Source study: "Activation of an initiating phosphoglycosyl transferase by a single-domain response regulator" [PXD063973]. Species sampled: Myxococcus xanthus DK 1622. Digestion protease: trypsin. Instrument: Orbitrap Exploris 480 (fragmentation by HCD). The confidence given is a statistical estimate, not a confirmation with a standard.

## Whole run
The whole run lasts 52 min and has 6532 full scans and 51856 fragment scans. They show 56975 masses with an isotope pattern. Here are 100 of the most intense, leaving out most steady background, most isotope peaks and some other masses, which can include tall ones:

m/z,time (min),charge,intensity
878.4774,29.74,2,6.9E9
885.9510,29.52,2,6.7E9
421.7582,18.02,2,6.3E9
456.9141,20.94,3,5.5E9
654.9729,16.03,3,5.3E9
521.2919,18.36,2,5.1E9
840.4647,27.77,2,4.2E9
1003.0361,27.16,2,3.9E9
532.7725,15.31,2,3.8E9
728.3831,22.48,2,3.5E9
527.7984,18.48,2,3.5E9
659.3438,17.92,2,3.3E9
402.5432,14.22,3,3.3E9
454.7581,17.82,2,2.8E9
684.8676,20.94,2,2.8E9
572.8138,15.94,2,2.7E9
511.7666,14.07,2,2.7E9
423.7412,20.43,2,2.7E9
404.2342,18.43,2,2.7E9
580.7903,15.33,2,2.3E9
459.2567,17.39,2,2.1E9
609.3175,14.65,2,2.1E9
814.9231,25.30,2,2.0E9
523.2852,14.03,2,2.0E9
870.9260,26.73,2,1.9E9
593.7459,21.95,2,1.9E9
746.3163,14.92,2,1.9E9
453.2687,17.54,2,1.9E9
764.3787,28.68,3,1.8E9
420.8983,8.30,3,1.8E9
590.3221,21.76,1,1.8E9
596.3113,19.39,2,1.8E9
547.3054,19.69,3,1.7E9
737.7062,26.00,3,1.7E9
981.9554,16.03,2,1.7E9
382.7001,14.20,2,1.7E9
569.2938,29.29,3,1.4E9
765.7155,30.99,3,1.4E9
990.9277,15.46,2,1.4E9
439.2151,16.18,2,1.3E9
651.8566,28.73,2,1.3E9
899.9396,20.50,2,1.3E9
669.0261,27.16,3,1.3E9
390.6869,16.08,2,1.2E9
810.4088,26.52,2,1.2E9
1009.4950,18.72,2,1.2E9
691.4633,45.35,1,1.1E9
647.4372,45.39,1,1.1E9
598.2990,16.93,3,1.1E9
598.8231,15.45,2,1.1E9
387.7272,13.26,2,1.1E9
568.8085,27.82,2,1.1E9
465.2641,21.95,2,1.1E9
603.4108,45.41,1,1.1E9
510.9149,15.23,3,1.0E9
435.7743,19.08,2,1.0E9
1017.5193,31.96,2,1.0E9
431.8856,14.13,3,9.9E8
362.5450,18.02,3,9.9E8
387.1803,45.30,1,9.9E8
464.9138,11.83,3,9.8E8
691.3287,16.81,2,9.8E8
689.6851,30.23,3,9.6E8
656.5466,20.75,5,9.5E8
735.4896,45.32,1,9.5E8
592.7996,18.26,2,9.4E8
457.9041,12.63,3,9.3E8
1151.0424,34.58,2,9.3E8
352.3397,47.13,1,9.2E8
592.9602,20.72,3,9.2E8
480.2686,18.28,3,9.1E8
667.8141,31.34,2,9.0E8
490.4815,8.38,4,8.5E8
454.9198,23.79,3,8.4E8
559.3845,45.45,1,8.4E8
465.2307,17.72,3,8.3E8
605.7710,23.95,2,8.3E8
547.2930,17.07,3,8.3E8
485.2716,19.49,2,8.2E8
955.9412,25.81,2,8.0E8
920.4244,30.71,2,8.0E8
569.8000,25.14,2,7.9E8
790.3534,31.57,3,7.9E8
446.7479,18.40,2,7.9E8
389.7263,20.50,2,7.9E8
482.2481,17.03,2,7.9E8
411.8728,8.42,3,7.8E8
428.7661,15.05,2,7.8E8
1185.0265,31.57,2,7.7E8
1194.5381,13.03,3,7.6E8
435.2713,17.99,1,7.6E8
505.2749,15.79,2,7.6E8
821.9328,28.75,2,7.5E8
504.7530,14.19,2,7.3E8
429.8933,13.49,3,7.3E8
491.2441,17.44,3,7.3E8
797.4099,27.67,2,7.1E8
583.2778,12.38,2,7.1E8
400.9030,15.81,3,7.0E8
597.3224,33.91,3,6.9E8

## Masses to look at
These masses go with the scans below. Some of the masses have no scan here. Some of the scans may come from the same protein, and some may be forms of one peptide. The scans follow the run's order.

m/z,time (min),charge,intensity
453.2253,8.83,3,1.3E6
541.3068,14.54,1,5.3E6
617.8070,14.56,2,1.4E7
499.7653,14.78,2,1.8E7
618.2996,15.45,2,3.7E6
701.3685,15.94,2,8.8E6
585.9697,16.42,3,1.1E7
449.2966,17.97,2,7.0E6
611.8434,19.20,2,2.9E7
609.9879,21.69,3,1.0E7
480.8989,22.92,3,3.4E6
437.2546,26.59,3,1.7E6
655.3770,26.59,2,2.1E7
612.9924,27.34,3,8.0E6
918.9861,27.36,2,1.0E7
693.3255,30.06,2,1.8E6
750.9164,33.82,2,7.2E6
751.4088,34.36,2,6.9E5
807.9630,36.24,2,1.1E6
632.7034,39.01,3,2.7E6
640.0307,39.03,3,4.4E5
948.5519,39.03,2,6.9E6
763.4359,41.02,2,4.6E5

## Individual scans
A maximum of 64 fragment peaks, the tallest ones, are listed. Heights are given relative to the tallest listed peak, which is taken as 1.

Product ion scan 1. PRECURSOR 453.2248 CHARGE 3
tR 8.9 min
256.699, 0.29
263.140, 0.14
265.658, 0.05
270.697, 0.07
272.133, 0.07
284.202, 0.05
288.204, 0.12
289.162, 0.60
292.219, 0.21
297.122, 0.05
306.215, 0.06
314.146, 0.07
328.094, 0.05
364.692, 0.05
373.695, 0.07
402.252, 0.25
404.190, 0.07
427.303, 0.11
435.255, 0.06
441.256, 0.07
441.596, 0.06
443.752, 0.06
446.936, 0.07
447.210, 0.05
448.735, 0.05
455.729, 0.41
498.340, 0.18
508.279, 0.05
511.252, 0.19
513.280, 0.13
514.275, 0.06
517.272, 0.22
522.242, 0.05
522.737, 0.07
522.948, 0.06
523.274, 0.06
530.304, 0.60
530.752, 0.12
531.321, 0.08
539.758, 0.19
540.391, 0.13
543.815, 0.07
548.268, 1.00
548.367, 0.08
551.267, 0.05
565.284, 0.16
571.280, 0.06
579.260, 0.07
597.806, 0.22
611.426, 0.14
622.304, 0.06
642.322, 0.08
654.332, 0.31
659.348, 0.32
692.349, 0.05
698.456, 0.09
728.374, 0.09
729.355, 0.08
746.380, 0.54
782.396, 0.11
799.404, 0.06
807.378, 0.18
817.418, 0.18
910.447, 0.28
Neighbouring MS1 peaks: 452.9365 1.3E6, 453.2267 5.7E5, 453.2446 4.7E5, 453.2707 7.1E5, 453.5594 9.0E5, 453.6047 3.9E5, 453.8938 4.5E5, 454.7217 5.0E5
Fragment assignments:
  548.268 y10(2+)
  289.162 y2
  455.729 y8(2+)
  654.332 y5
  910.447 y8
  517.272 y4
  597.806 y11(2+)
  539.758 y10-NH3(2+)
  511.252 y9-NH3(2+)
  263.140 b2
  782.396 y6
  404.190 y3
  272.133 y2-NH3
  314.146 internal-GQGA
  447.210 y8-NH3(2+)
Plausible peptides:
* YVGQGAQHLDNR 0.99
From: FeS assembly protein SufD (sufD, Q1DD58)

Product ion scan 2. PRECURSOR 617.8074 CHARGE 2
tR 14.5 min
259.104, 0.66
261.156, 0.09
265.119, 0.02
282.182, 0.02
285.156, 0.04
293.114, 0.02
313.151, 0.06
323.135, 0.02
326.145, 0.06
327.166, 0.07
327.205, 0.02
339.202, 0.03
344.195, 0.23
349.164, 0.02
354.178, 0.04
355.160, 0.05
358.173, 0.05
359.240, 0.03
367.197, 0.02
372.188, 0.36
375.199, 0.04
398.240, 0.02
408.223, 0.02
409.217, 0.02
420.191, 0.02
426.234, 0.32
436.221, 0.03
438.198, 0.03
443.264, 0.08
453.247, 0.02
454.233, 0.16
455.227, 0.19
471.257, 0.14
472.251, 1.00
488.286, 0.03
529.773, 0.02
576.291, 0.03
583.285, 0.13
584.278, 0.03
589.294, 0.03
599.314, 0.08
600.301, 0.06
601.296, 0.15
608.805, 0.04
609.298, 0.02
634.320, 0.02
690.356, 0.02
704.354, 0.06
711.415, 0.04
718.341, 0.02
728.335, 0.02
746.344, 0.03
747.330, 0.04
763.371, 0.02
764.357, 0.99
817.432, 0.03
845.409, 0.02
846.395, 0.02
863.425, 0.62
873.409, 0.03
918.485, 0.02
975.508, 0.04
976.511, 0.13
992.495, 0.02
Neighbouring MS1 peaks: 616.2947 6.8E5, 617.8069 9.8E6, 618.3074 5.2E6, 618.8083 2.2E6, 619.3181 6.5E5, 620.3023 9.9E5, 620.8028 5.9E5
Fragment assignments:
  472.251 y4
  764.357 y6
  259.104 b3
  863.425 y7
  372.188 b4
  344.195 a4
  455.227 y4-NH3
  454.233 b5-NH3
  601.296 y5
  471.257 b5
  976.511 y8
  583.285 y5-H2O
  261.156 y2
  443.264 a5
  326.145 internal-PNN
  355.160 b4-NH3
  358.173 y3-NH3
  354.178 b4-H2O
  285.156 internal-GNL
  608.805 precursor-H2O(2+)
  747.330 y6-NH3
  375.199 y3
  293.114 internal-YE
  846.395 y7-NH3
  453.247 b5-H2O
  265.119 internal-YE-CO
  327.205 internal-NLV
  634.320 b6
  609.298 precursor-NH3(2+)
  845.409 y7-H2O
Plausible peptides:
* SGNLVYEPNNK 0.99
From: Uncharacterized protein (MXAN_5047, Q1D2C1)

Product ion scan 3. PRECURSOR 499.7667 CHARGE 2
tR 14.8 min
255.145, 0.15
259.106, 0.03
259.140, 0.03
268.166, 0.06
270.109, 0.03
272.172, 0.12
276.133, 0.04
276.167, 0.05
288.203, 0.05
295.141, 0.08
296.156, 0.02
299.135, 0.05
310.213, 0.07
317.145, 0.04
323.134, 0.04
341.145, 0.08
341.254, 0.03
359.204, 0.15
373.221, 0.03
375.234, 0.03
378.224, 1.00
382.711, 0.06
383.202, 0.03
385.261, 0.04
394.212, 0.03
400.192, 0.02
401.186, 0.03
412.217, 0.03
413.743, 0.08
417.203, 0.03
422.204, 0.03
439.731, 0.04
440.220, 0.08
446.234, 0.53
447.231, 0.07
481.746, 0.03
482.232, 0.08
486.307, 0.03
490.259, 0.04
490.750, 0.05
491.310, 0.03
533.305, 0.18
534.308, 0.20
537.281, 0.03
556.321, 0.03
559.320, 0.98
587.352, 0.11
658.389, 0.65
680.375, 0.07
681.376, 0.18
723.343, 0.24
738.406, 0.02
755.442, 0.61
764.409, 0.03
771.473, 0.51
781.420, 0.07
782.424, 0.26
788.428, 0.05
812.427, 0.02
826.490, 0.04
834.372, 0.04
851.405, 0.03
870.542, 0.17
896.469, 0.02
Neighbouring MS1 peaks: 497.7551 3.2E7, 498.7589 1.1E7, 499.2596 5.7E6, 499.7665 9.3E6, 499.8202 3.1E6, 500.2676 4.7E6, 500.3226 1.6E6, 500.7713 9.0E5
Fragment assignments:
  378.224 y7(2+)
  559.320 y5
  658.389 y6
  755.442 y7
  446.234 y4
  255.145 y2-NH3
  359.204 y3
  272.172 y2
  413.743 y8(2+)
  341.145 b4
  310.213 internal-PVL
  268.166 internal-APV
  323.134 b4-H2O
  422.204 b5-H2O
Plausible peptides:
* GDAPVLSSPR 0.99
From: FeS assembly protein SufD (sufD, Q1DD58)
Probable second peptide in the scan: TNTFSAVTR/2 at m/z 498.76, with y2 276.167, b3 317.145, y3 375.234, y5 533.305, y6 680.375, y7 781.420

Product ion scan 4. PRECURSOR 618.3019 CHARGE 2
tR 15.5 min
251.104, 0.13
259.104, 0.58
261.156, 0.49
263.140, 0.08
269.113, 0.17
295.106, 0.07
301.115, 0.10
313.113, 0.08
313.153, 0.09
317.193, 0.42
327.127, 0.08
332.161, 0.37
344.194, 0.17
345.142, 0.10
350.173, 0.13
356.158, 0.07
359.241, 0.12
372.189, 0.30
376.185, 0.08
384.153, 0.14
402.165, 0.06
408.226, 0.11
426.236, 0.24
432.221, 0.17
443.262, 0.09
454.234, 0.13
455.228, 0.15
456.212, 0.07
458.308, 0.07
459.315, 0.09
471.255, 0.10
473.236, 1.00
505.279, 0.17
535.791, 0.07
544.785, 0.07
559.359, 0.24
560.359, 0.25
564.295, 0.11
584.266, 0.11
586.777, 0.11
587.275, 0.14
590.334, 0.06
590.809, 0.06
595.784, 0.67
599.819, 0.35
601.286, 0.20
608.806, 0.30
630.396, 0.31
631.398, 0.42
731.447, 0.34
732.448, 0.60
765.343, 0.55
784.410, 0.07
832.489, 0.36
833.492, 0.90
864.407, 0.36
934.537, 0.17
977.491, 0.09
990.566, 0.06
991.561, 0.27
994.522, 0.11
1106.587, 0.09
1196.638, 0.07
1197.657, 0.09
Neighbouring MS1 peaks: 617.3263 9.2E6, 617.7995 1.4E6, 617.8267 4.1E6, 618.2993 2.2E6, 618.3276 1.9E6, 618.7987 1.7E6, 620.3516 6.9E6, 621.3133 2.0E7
Relative to scan 2, the neutral mass is about 0.99 Da heavier. Shared peaks include scan 2's b3, b4, b5 and y2. Shifted by that mass: that scan's y3 to 376.185, y4 to 473.236, y6 to 765.343, y7 to 864.407, y8 to 977.491.
Fragment assignments:
  473.236 y4
  259.104 b3
  765.343 y6
  261.156 y2
  864.407 y7
  372.189 b4
  344.194 a4
  455.228 y4-H2O
  454.234 b5-NH3
  584.266 y5-H2O
  471.255 b5
  977.491 y8
  443.262 a5
  376.185 y3
  456.212 y4-NH3
Plausible peptides:
* SGNLVYEPN[Deamidated]NK 0.75
* SGNLVYEPNN[Deamidated]K 0.10
The fragments leave the site open.
From: Uncharacterized protein (MXAN_5047, Q1D2C1)

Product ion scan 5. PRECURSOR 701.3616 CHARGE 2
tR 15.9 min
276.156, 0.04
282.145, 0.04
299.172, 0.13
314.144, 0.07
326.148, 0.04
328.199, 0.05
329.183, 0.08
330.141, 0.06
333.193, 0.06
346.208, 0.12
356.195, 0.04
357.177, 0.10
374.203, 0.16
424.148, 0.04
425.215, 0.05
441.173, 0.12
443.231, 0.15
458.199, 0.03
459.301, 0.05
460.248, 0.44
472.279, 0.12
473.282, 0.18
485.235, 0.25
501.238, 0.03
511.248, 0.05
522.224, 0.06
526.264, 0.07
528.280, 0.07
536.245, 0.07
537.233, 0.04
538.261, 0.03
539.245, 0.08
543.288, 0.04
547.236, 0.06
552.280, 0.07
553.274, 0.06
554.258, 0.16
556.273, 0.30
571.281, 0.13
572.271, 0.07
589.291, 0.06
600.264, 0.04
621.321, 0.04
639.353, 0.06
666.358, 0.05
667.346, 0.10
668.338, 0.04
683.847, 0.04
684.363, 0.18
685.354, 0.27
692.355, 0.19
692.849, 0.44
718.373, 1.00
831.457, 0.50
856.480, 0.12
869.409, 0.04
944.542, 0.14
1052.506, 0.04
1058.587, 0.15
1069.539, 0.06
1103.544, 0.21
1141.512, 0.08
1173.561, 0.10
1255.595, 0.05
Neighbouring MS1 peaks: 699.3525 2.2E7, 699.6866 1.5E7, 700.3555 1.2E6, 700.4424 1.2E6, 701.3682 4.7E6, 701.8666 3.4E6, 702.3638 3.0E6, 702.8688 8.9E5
Fragment assignments:
  692.849 precursor-NH3(2+)
  1103.544 y9
  692.355 precursor-H2O(2+)
  299.172 b3
  552.280 y9(2+)
  526.264 b10-H2O(2+)
  333.193 y2
  1069.539 b10
  1255.595 b11
  1052.506 b10-NH3
  282.145 b3-NH3
Plausible peptides:
* QGLPTTRDEAWK 0.90
From: FeS assembly protein SufD (sufD, Q1DD58)

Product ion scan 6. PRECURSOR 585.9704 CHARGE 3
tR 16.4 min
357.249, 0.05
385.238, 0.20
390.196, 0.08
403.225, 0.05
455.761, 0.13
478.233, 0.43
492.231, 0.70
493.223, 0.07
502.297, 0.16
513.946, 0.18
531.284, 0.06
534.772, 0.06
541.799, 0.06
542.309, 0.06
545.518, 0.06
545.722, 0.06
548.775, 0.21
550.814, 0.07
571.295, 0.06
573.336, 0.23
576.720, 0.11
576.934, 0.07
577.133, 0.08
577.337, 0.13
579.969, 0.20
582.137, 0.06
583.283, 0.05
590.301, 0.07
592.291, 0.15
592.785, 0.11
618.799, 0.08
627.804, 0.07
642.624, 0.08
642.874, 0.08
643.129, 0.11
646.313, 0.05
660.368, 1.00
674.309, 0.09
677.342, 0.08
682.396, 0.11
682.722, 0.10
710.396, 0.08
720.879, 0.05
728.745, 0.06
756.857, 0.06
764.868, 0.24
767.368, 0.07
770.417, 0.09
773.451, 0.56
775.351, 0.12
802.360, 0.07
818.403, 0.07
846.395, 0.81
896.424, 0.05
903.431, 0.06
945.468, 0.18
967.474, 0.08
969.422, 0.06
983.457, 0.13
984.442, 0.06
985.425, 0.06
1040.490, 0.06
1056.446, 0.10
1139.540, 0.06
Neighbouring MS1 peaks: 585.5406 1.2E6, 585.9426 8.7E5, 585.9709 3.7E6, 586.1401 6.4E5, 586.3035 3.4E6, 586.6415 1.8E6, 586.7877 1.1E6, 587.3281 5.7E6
Fragment assignments:
  660.368 y6
  846.395 b8
  492.231 b9(2+)
  773.451 y7
  573.336 y5
  548.775 b10(2+)
  579.969 precursor-H2O(3+)
  513.946 y14(3+)
  502.297 y4
  592.291 b11(2+)
  455.761 y8(2+)
  983.457 b9
  775.351 b7
  770.417 y14(2+)
  674.309 b6
  618.799 b12-H2O(2+)
  677.342 b13(2+)
  590.301 y11-H2O(2+)
  818.403 a8
  627.804 b12(2+)
  541.799 y10(2+)
  403.225 y3
  646.313 a6
  583.283 b11-H2O(2+)
  720.879 y13(2+)
Plausible peptides:
* TDVSRDTAHLSAVVER 0.99
From: FeS assembly protein SufD (sufD, Q1DD58)

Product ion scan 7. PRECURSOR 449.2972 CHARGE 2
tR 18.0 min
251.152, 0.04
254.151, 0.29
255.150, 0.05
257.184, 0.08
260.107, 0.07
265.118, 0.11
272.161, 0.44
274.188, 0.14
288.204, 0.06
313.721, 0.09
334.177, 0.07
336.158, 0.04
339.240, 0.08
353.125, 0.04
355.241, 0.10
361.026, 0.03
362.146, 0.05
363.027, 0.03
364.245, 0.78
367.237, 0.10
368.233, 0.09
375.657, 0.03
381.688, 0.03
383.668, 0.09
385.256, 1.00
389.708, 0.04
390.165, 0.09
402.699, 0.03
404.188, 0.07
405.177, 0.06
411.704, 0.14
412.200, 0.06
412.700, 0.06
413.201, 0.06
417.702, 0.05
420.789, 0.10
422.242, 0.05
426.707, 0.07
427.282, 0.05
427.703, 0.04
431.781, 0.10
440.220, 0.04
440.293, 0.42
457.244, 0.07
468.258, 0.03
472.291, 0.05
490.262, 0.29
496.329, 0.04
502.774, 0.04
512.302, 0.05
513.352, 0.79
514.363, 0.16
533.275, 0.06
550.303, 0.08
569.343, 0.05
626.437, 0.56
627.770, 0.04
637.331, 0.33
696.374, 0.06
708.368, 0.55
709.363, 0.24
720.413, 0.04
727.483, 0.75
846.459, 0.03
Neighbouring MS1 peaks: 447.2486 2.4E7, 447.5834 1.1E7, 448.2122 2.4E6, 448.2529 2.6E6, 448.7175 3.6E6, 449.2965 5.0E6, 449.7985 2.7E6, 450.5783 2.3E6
Fragment assignments:
  385.256 y3
  513.352 y4
  364.245 y6(2+)
  727.483 y6
  626.437 y5
  272.161 b3
  440.293 precursor-H2O(2+)
  254.151 b3-H2O
  367.237 b4-H2O
  355.241 y6-H2O(2+)
  420.789 y7(2+)
  313.721 y5(2+)
  368.233 y3-NH3
  339.240 internal-LKP
  288.204 y2
  496.329 y4-NH3
Plausible peptides:
* GLTLKPLR 0.99
From: FeS assembly protein SufD (sufD, Q1DD58)

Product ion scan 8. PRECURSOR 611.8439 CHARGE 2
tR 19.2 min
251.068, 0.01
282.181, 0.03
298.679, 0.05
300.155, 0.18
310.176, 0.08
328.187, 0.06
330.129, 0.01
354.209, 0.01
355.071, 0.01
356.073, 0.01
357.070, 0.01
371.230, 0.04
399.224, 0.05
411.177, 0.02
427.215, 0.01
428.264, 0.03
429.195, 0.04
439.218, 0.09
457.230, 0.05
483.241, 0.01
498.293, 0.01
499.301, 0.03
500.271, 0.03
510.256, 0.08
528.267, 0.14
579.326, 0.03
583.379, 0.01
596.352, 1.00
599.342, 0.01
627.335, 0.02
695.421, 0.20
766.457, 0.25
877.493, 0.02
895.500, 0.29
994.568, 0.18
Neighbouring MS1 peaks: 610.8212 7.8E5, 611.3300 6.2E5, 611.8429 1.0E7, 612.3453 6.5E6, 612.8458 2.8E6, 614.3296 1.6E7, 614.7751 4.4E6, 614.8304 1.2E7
Fragment assignments:
  596.352 y6
  895.500 y9
  766.457 y8
  695.421 y7
  994.568 y10
  300.155 internal-VEA
  528.267 b5
  439.218 b4-H2O
  510.256 b5-H2O
  310.176 b3-H2O
  328.187 b3
  298.679 y6(2+)
  399.224 internal-VVEA
  457.230 b4
  579.326 y6-NH3
  500.271 a5
  428.264 y4
  499.301 y5
  627.335 b6
  877.493 y9-H2O
  599.342 a6
Plausible peptides:
* EVVEAVPAGPVR 0.99
From: FeS assembly protein SufD (sufD, Q1DD58)

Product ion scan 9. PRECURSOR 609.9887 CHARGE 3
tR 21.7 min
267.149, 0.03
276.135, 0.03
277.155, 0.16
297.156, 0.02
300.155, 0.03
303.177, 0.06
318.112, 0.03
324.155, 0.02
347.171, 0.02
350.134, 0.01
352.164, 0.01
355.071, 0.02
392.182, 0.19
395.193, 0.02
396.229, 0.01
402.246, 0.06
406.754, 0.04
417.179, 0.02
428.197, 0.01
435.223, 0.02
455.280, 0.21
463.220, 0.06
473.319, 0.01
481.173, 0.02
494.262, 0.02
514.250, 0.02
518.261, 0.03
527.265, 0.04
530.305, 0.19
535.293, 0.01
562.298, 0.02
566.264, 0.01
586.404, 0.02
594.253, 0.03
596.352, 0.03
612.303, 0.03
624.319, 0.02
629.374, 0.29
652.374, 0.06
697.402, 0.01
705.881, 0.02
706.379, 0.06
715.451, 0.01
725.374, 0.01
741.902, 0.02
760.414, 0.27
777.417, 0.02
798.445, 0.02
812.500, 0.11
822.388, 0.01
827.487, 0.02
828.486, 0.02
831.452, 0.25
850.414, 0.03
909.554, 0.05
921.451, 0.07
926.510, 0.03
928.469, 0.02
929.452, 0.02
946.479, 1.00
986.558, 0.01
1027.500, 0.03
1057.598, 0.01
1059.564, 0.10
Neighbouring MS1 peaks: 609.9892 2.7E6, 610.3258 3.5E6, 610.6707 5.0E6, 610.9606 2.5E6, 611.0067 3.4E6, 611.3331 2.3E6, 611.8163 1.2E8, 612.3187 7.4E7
Fragment assignments:
  276.135 b2
  827.487 y6
  347.171 b3
  705.881 y12(2+)
Plausible peptides:
* FQAAPEQASAPQWLKR 0.90
From: FeS assembly protein SufD (sufD, Q1DD58)
Probable second peptide in the scan: VPAQMPPEAPPELVAKR/3 at m/z 610.67, with y4 473.319, b5 527.265, y5 586.404, b6 624.319, y6 715.451, y7 812.500, b8 850.414, y8 909.554, b9 921.451

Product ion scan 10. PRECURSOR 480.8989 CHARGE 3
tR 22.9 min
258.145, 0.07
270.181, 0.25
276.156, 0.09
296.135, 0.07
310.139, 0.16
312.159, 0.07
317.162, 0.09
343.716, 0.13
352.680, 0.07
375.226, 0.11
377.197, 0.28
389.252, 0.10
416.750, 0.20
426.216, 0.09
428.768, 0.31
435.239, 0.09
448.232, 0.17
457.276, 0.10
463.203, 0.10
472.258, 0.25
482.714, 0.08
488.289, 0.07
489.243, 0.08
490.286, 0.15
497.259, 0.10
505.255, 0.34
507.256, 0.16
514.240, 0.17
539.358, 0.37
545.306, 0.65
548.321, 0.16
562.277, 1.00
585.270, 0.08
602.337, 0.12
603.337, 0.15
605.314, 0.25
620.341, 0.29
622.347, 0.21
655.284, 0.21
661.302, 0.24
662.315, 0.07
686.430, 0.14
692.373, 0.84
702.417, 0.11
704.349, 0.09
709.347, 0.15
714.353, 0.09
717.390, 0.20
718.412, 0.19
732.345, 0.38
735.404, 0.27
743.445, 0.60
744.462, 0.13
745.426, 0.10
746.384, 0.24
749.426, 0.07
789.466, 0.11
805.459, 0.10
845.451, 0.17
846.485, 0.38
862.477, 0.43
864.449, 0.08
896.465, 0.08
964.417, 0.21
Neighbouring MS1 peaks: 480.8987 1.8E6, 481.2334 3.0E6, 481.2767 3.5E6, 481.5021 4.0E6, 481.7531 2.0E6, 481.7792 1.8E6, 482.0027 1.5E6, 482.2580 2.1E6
Fragment assignments:
  562.277 y6
  732.345 b7
  505.255 y5
  377.197 y3
  661.302 b6
  514.240 b5
  448.232 y4
  709.347 y7
  704.349 a7
  296.135 internal-ASH
Plausible peptides:
* FASHAFAFGGAMAR 0.99
From: FeS assembly protein SufD (sufD, Q1DD58)

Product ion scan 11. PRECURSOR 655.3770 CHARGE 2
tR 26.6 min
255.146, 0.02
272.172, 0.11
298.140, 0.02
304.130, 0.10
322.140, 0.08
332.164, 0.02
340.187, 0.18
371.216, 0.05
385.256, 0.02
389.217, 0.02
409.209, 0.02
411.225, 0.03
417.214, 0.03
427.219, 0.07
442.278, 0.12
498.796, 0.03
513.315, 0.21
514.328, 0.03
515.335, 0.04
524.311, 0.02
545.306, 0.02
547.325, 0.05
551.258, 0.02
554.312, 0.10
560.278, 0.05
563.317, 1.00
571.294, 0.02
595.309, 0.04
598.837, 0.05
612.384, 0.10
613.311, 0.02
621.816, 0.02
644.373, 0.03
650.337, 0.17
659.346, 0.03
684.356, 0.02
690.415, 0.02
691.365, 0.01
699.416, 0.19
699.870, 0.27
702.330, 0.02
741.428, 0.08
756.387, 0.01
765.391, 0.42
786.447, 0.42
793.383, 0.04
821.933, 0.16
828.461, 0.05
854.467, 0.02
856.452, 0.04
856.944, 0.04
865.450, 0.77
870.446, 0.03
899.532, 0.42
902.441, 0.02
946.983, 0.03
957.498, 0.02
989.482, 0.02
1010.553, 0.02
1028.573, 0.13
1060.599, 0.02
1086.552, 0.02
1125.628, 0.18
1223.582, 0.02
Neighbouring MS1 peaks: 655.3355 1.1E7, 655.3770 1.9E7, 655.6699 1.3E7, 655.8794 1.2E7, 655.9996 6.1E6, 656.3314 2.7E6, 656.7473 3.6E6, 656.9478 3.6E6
Fragment assignments:
  563.317 y11(2+)
  786.447 y8
  899.532 y9
  513.315 y5
  699.416 y7
  1125.628 y11
  340.187 internal-PEL
  1028.573 y10
  442.278 y4
  272.172 y2
  554.312 y11-H2O(2+)
  612.384 y6
  427.219 internal-PELS
  598.837 y12(2+)
  411.225 b4
  255.146 y2-NH3
  385.256 y3
  298.140 internal-APE
  524.311 b5
Plausible peptides:
* LAPELSSVAGLPR 0.99
From: FeS assembly protein SufD (sufD, Q1DD58)
Probable second peptide in the scan: HGVQELEIELQSQLSKK/3 at m/z 656.02, with b5 551.258, y6 690.415, b7 793.383, y9 1060.599

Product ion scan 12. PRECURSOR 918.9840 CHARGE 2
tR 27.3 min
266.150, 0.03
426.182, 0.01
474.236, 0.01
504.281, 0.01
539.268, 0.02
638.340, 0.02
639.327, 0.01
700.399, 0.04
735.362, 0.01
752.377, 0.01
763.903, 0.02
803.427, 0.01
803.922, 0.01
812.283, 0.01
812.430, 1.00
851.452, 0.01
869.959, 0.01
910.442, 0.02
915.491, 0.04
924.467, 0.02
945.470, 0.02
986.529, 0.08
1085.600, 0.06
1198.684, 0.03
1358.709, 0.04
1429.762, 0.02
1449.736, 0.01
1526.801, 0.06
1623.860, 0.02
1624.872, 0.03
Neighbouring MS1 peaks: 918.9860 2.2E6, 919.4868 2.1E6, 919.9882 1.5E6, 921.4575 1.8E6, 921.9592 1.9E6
Fragment assignments:
  812.430 y15(2+)
  986.529 y9
  1526.801 y14
  1085.600 y10
  700.399 y6
  915.491 y8
  1358.709 y12
  1198.684 y11
  266.150 internal-PPA
  1624.872 y15 M+1
  539.268 internal-PPAC[Carbamidomethyl]L
  1623.860 y15
  763.903 y14(2+)
  1429.762 y13
  803.922 y15-NH3(2+)
  851.452 b8
  426.182 internal-PPAC[Carbamidomethyl]
  752.377 b7
  504.281 y4
  803.427 y15-H2O(2+)
Plausible peptides:
* VNPPAC[Carbamidomethyl]LVATNPVTLDR 0.99
From: Uncharacterized protein (MXAN_5047, Q1D2C1)

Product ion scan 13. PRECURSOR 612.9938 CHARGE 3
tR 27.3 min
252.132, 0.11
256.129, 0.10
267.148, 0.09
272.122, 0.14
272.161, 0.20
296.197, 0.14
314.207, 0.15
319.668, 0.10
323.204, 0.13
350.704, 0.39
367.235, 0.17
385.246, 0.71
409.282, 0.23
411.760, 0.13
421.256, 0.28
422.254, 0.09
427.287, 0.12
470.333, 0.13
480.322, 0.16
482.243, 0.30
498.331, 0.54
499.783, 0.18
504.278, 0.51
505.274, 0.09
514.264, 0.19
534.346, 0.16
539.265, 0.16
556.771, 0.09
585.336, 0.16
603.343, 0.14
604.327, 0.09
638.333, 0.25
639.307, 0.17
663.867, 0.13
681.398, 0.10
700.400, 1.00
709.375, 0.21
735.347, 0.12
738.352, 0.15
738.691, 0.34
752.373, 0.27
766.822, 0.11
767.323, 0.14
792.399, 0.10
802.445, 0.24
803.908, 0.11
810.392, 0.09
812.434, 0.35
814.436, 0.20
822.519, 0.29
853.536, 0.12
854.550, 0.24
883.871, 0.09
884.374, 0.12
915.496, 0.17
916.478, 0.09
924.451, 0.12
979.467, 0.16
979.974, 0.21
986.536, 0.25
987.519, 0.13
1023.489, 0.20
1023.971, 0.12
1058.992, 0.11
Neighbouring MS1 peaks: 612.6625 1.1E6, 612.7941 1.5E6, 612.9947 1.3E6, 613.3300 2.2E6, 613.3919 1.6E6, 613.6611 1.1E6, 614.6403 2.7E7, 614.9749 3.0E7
The same neutral mass as scan 12, at another charge and at about the same time. Recurring here: scan 12's b7, y4, y6, y8, y9 and y15(2+).
Fragment assignments:
  700.400 y6
  385.246 internal-LVAT
  504.278 y4
  350.704 y6(2+)
  812.434 y15(2+)
  752.373 b7
  638.333 internal-PPAC[Carbamidomethyl]LV
  986.536 y9
  814.436 y7
  272.161 internal-VAT
  915.496 y8
  539.265 internal-PPAC[Carbamidomethyl]L
  585.336 y5-H2O
  314.207 internal-VTL
  603.343 y5
  296.197 internal-VTL-H2O
  735.347 b7-NH3
  803.908 y15-NH3(2+)
Plausible peptides:
* VNPPAC[Carbamidomethyl]LVATNPVTLDR 0.99
From: Uncharacterized protein (MXAN_5047, Q1D2C1)

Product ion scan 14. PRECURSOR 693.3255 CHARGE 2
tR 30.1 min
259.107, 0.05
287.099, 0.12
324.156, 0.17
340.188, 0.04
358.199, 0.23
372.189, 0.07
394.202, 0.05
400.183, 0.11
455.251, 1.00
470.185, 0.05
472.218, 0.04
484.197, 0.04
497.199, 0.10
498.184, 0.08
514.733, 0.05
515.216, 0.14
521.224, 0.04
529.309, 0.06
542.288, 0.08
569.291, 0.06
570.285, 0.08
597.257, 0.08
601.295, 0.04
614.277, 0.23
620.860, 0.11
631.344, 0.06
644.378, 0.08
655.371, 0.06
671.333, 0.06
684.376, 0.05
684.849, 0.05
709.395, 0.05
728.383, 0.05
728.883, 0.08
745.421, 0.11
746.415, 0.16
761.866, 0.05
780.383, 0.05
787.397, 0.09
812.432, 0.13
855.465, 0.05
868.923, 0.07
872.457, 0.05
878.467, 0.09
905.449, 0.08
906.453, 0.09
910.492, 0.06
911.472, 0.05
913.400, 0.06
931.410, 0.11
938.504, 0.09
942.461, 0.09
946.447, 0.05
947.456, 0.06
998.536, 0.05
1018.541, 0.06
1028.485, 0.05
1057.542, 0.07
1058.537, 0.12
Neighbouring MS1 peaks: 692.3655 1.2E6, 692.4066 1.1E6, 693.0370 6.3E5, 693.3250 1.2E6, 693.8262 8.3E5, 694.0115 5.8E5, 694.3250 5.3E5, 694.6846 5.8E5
Fragment assignments:
  455.251 y4
  358.199 y3
  614.277 b6
  324.156 internal-PPE
  515.216 b5
  287.099 b3
  931.410 b9
  400.183 b4
  497.199 b5-H2O
  570.285 y5
  597.257 b6-NH3
  498.184 b5-NH3
  372.189 a4
  671.333 y6
  913.400 b9-H2O
  259.107 a3
  340.188 y3-H2O
Plausible peptides:
* N[Deamidated]GNLDVTTDPPEL 0.55
* NGN[Deamidated]LDVTTDPPEL 0.40
The fragments leave the site open.
From: Uncharacterized protein (MXAN_5047, Q1D2C1)

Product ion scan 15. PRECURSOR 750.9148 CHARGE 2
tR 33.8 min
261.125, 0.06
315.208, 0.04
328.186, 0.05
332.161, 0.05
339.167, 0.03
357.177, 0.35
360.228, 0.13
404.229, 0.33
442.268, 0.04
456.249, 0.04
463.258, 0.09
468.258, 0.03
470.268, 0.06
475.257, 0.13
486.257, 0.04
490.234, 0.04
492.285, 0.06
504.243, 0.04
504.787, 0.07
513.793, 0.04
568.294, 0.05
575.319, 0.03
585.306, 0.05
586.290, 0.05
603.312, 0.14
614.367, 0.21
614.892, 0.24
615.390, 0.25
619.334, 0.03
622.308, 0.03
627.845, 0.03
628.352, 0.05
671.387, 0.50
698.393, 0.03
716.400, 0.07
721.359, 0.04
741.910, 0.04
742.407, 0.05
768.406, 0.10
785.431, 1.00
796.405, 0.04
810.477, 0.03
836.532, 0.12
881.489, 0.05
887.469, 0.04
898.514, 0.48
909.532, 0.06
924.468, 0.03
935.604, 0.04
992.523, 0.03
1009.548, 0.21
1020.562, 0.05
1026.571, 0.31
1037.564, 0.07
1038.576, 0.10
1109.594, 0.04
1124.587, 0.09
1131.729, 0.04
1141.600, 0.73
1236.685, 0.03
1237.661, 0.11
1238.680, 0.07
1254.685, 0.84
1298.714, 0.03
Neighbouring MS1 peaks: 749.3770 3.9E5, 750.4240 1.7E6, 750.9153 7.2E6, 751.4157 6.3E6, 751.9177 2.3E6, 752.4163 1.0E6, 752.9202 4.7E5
Fragment assignments:
  785.431 y7
  1254.685 y11
  1141.600 y10
  671.387 y6
  898.514 y8
  357.177 internal-LDQ
  404.229 y3
  1026.571 y9
  614.367 y5
  1009.548 y9-NH3
  603.312 b5
  360.228 b3
  475.257 b4
  1237.661 y11-NH3
  768.406 y7-NH3
  716.400 b6
  881.489 y8-NH3
  585.306 b5-H2O
  328.186 internal-VLD
  628.352 y11(2+) M+1
  742.407 precursor-NH3(2+)
  586.290 b5-NH3
  887.469 b8
  456.249 internal-VLDQ
  513.793 y9(2+)
  741.910 precursor-H2O(2+)
  619.334 y11-NH3(2+)
  575.319 a5
  468.258 internal-PLWA
  627.845 y11(2+)
  1236.685 y11-H2O
  698.393 b6-H2O
Plausible peptides:
* FVLDQINGPLWAK 0.99
From: Uncharacterized protein (MXAN_5047, Q1D2C1)

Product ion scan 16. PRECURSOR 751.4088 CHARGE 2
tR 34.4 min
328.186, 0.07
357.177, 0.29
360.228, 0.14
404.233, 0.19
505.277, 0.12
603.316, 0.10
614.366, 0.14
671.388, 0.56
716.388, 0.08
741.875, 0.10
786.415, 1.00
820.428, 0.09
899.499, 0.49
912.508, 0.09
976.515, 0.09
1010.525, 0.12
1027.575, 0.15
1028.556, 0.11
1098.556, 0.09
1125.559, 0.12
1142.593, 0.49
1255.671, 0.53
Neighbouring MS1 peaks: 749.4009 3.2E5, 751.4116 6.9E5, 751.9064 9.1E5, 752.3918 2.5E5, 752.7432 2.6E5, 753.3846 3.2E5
Compared with scan 15, the neutral mass is about 0.99 Da heavier. Shared peaks include scan 15's b3, b5, y3, y5 and y6. Shifted by that mass: scan 15's y7 to 786.415, y8 to 899.499, y10 to 1142.593, y11 to 1255.671.
Fragment assignments:
  786.415 y7
  671.388 y6
  1255.671 y11
  899.499 y8
  1142.593 y10
  357.177 internal-LDQ
  404.233 y3
  614.366 y5
  360.228 b3
  1125.559 y10-NH3
  1010.525 y9-NH3
  603.316 b5
  328.186 internal-VLD
Plausible peptides:
* FVLDQIN[Deamidated]GPLWAK 0.99
From: Uncharacterized protein (MXAN_5047, Q1D2C1)

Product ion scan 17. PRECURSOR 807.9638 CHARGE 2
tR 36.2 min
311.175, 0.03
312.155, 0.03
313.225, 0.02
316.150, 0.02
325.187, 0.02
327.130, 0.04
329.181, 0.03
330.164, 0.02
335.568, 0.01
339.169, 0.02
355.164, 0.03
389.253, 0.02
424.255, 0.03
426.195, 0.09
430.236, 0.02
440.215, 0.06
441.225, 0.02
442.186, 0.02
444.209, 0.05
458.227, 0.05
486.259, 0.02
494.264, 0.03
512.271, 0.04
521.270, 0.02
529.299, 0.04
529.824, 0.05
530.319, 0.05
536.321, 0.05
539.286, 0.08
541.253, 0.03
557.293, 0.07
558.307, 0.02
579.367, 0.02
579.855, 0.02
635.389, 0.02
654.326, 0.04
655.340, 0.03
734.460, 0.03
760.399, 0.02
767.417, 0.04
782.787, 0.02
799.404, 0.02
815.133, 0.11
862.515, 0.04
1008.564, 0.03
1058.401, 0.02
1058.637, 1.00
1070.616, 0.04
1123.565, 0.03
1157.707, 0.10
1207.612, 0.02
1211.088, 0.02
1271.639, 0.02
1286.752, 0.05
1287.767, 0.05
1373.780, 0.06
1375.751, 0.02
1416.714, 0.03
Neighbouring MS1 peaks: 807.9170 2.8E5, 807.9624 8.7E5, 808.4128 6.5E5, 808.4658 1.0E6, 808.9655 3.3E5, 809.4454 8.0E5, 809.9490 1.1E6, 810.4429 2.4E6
Fragment assignments:
  1058.637 y9
  1157.707 y10
  539.286 b6-H2O
  557.293 b6
  1373.780 y12
  440.215 b5-H2O
  458.227 b5
  536.321 y4
  529.824 y9(2+)
  1286.752 y11
  529.299 a6
  862.515 y7
  734.460 y6
  311.175 b4-H2O
  329.181 b4
  424.255 internal-VPVQ
  635.389 y5
  325.187 internal-PVQ
  389.253 y3
  316.150 internal-SEV
Plausible peptides:
* GALSEVPVQVVFLTR 0.99
From: FeS assembly protein SufD (sufD, Q1DD58)

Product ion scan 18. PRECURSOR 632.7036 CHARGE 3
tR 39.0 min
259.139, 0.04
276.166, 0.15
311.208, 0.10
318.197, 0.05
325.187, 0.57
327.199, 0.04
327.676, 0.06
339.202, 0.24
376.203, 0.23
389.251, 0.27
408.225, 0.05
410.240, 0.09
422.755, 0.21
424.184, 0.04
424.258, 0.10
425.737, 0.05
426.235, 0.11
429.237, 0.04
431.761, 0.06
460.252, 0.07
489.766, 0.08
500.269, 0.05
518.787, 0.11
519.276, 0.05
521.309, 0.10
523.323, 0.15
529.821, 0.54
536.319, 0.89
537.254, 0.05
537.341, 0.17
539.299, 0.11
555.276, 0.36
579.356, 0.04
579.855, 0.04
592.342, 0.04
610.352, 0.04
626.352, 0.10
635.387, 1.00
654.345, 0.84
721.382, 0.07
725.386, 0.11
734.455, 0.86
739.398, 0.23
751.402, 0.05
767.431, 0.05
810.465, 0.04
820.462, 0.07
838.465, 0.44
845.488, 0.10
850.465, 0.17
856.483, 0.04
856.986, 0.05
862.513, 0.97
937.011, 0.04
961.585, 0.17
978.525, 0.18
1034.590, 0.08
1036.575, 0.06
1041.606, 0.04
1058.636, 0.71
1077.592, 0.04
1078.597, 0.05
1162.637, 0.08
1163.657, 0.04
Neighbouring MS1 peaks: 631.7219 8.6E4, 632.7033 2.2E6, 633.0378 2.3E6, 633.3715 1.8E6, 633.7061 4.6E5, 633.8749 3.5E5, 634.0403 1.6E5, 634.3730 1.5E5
Against scan 17, the neutral mass is about 281.18 Da heavier. Recurring here: scan 17's y3, y4, y5, y6, y7, y9 and y9(2+). Moved by the same mass: scan 17's b4 to 610.352 (b7 here), b5 to 739.398 (b8 here), b6 to 838.465 (b9 here).
Fragment assignments:
  635.387 y5
  862.513 y7
  536.319 y4
  734.455 y6
  1058.636 y9
  325.187 internal-PVQ
  529.821 y9(2+)
  838.465 b9
  555.276 internal-PGALSE
  389.251 y3
  339.202 b4
  739.398 b8
  422.755 y7-H2O(2+)
  961.585 y8
  523.323 b6
  276.166 y2
  426.235 internal-PGALS
  311.208 a4
  845.488 y7-NH3
  521.309 y9-NH3(2+)
  424.258 internal-VPVQ
  410.240 b5
  1034.590 b11
  1162.637 b12
  820.462 b9-H2O
  721.382 b8-H2O
  431.761 y7(2+)
  856.986 y16(2+) M+1
  318.197 y5(2+)
  579.855 y10(2+) M+1
  579.356 y10(2+)
  610.352 b7
  856.483 y16(2+)
  429.237 internal-LSEV
  259.139 y2-NH3
  327.199 internal-VQV
  592.342 b7-H2O
  1041.606 y9-NH3
Plausible peptides:
* LAPGALSEVPVQVVFLTR 0.99
From: FeS assembly protein SufD (sufD, Q1DD58)

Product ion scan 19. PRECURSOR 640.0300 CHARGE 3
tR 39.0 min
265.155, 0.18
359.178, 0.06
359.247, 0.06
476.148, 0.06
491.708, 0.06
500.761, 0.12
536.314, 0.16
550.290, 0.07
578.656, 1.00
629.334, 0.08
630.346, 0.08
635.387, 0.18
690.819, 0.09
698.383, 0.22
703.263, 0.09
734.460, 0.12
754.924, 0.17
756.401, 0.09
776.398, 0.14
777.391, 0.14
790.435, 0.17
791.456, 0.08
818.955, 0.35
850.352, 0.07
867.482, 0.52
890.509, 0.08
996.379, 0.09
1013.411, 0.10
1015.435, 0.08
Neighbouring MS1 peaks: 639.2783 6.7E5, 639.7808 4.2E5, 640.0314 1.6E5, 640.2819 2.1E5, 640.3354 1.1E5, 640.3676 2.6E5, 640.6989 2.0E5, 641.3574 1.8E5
Fragment assignments:
  578.656 y16(3+)
  867.482 y16(2+)
  818.955 y15(2+)
  698.383 y12(2+)
  635.387 y5
  790.435 y14(2+)
  754.924 y13(2+)
  536.314 y4
  734.460 y6
Plausible peptides:
* LAPGALSEVPVQVVFLTR with a sodium ion in place of a proton (+21.982 Da) (unlocalised) 0.40
From: FeS assembly protein SufD (sufD, Q1DD58), if the peptide is right

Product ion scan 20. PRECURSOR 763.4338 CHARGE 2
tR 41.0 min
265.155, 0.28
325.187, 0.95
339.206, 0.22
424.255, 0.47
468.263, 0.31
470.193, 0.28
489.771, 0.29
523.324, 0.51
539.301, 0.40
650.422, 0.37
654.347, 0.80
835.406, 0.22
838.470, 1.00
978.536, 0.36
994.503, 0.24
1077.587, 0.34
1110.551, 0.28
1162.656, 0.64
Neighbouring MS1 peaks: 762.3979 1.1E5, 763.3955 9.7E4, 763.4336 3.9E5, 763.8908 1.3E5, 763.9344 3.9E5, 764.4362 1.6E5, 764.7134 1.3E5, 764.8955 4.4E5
Against scan 18, the neutral mass is about 370.24 Da lighter. Shared peaks include that scan's b4, b6, b9 and b12. Moved by the same mass: scan 18's y5 to 265.155 (y2 here).
Fragment assignments:
  838.470 b9
  325.187 internal-PVQ
  1162.656 b12
  523.324 b6
  424.255 internal-VPVQ
  265.155 y2
  339.206 b4
Plausible peptides:
* LAPGALSEVPVQVVF 0.90
From: FeS assembly protein SufD (sufD, Q1DD58)

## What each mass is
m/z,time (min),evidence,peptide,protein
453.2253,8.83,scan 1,YVGQGAQHLDNR,sufD
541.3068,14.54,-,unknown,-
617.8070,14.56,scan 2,SGNLVYEPNNK,Uncharacterized protein (Q1D2C1)
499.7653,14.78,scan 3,GDAPVLSSPR,sufD
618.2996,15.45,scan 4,SGNLVYEPN[Deamidated]NK (site uncertain),Uncharacterized protein (Q1D2C1)
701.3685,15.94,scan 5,QGLPTTRDEAWK,sufD
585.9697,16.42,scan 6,TDVSRDTAHLSAVVER,sufD
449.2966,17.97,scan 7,GLTLKPLR,sufD
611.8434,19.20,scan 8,EVVEAVPAGPVR,sufD
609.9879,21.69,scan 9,FQAAPEQASAPQWLKR,sufD
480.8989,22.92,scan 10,FASHAFAFGGAMAR,sufD
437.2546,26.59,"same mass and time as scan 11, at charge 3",LAPELSSVAGLPR,sufD
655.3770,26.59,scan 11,LAPELSSVAGLPR,sufD
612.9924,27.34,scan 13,VNPPAC[Carbamidomethyl]LVATNPVTLDR,Uncharacterized protein (Q1D2C1)
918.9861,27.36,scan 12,VNPPAC[Carbamidomethyl]LVATNPVTLDR,Uncharacterized protein (Q1D2C1)
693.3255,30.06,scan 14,N[Deamidated]GNLDVTTDPPEL (site uncertain),Uncharacterized protein (Q1D2C1)
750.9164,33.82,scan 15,FVLDQINGPLWAK,Uncharacterized protein (Q1D2C1)
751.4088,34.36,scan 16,FVLDQIN[Deamidated]GPLWAK,Uncharacterized protein (Q1D2C1)
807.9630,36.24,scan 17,GALSEVPVQVVFLTR,sufD
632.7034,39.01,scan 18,LAPGALSEVPVQVVFLTR,sufD
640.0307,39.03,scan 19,"LAPGALSEVPVQVVFLTR, carrying a sodium ion in place of a proton (+21.982 Da) at an undetermined site (only a guess)","sufD, if the peptide is right"
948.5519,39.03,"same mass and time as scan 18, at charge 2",LAPGALSEVPVQVVFLTR,sufD
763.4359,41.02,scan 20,LAPGALSEVPVQVVF,sufD

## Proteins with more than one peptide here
- Scans 1, 3, 5, 6, 7, 8, 9, 10, 11, 17, 18 and 20: 12 peptides of FeS assembly protein SufD (sufD, Q1DD58). These scans cover residues 15-30, 42-53, 69-84, 99-119, 160-187, 259-272, 292-303 and 414-425 of its 446 residues. Scan 19 may belong here too.
- Scans 2, 4, 12, 13, 14, 15 and 16: 4 peptides of Uncharacterized protein (MXAN_5047, Q1D2C1). These scans cover residues 11-21, 30-59 and 103-115 of its 115 residues.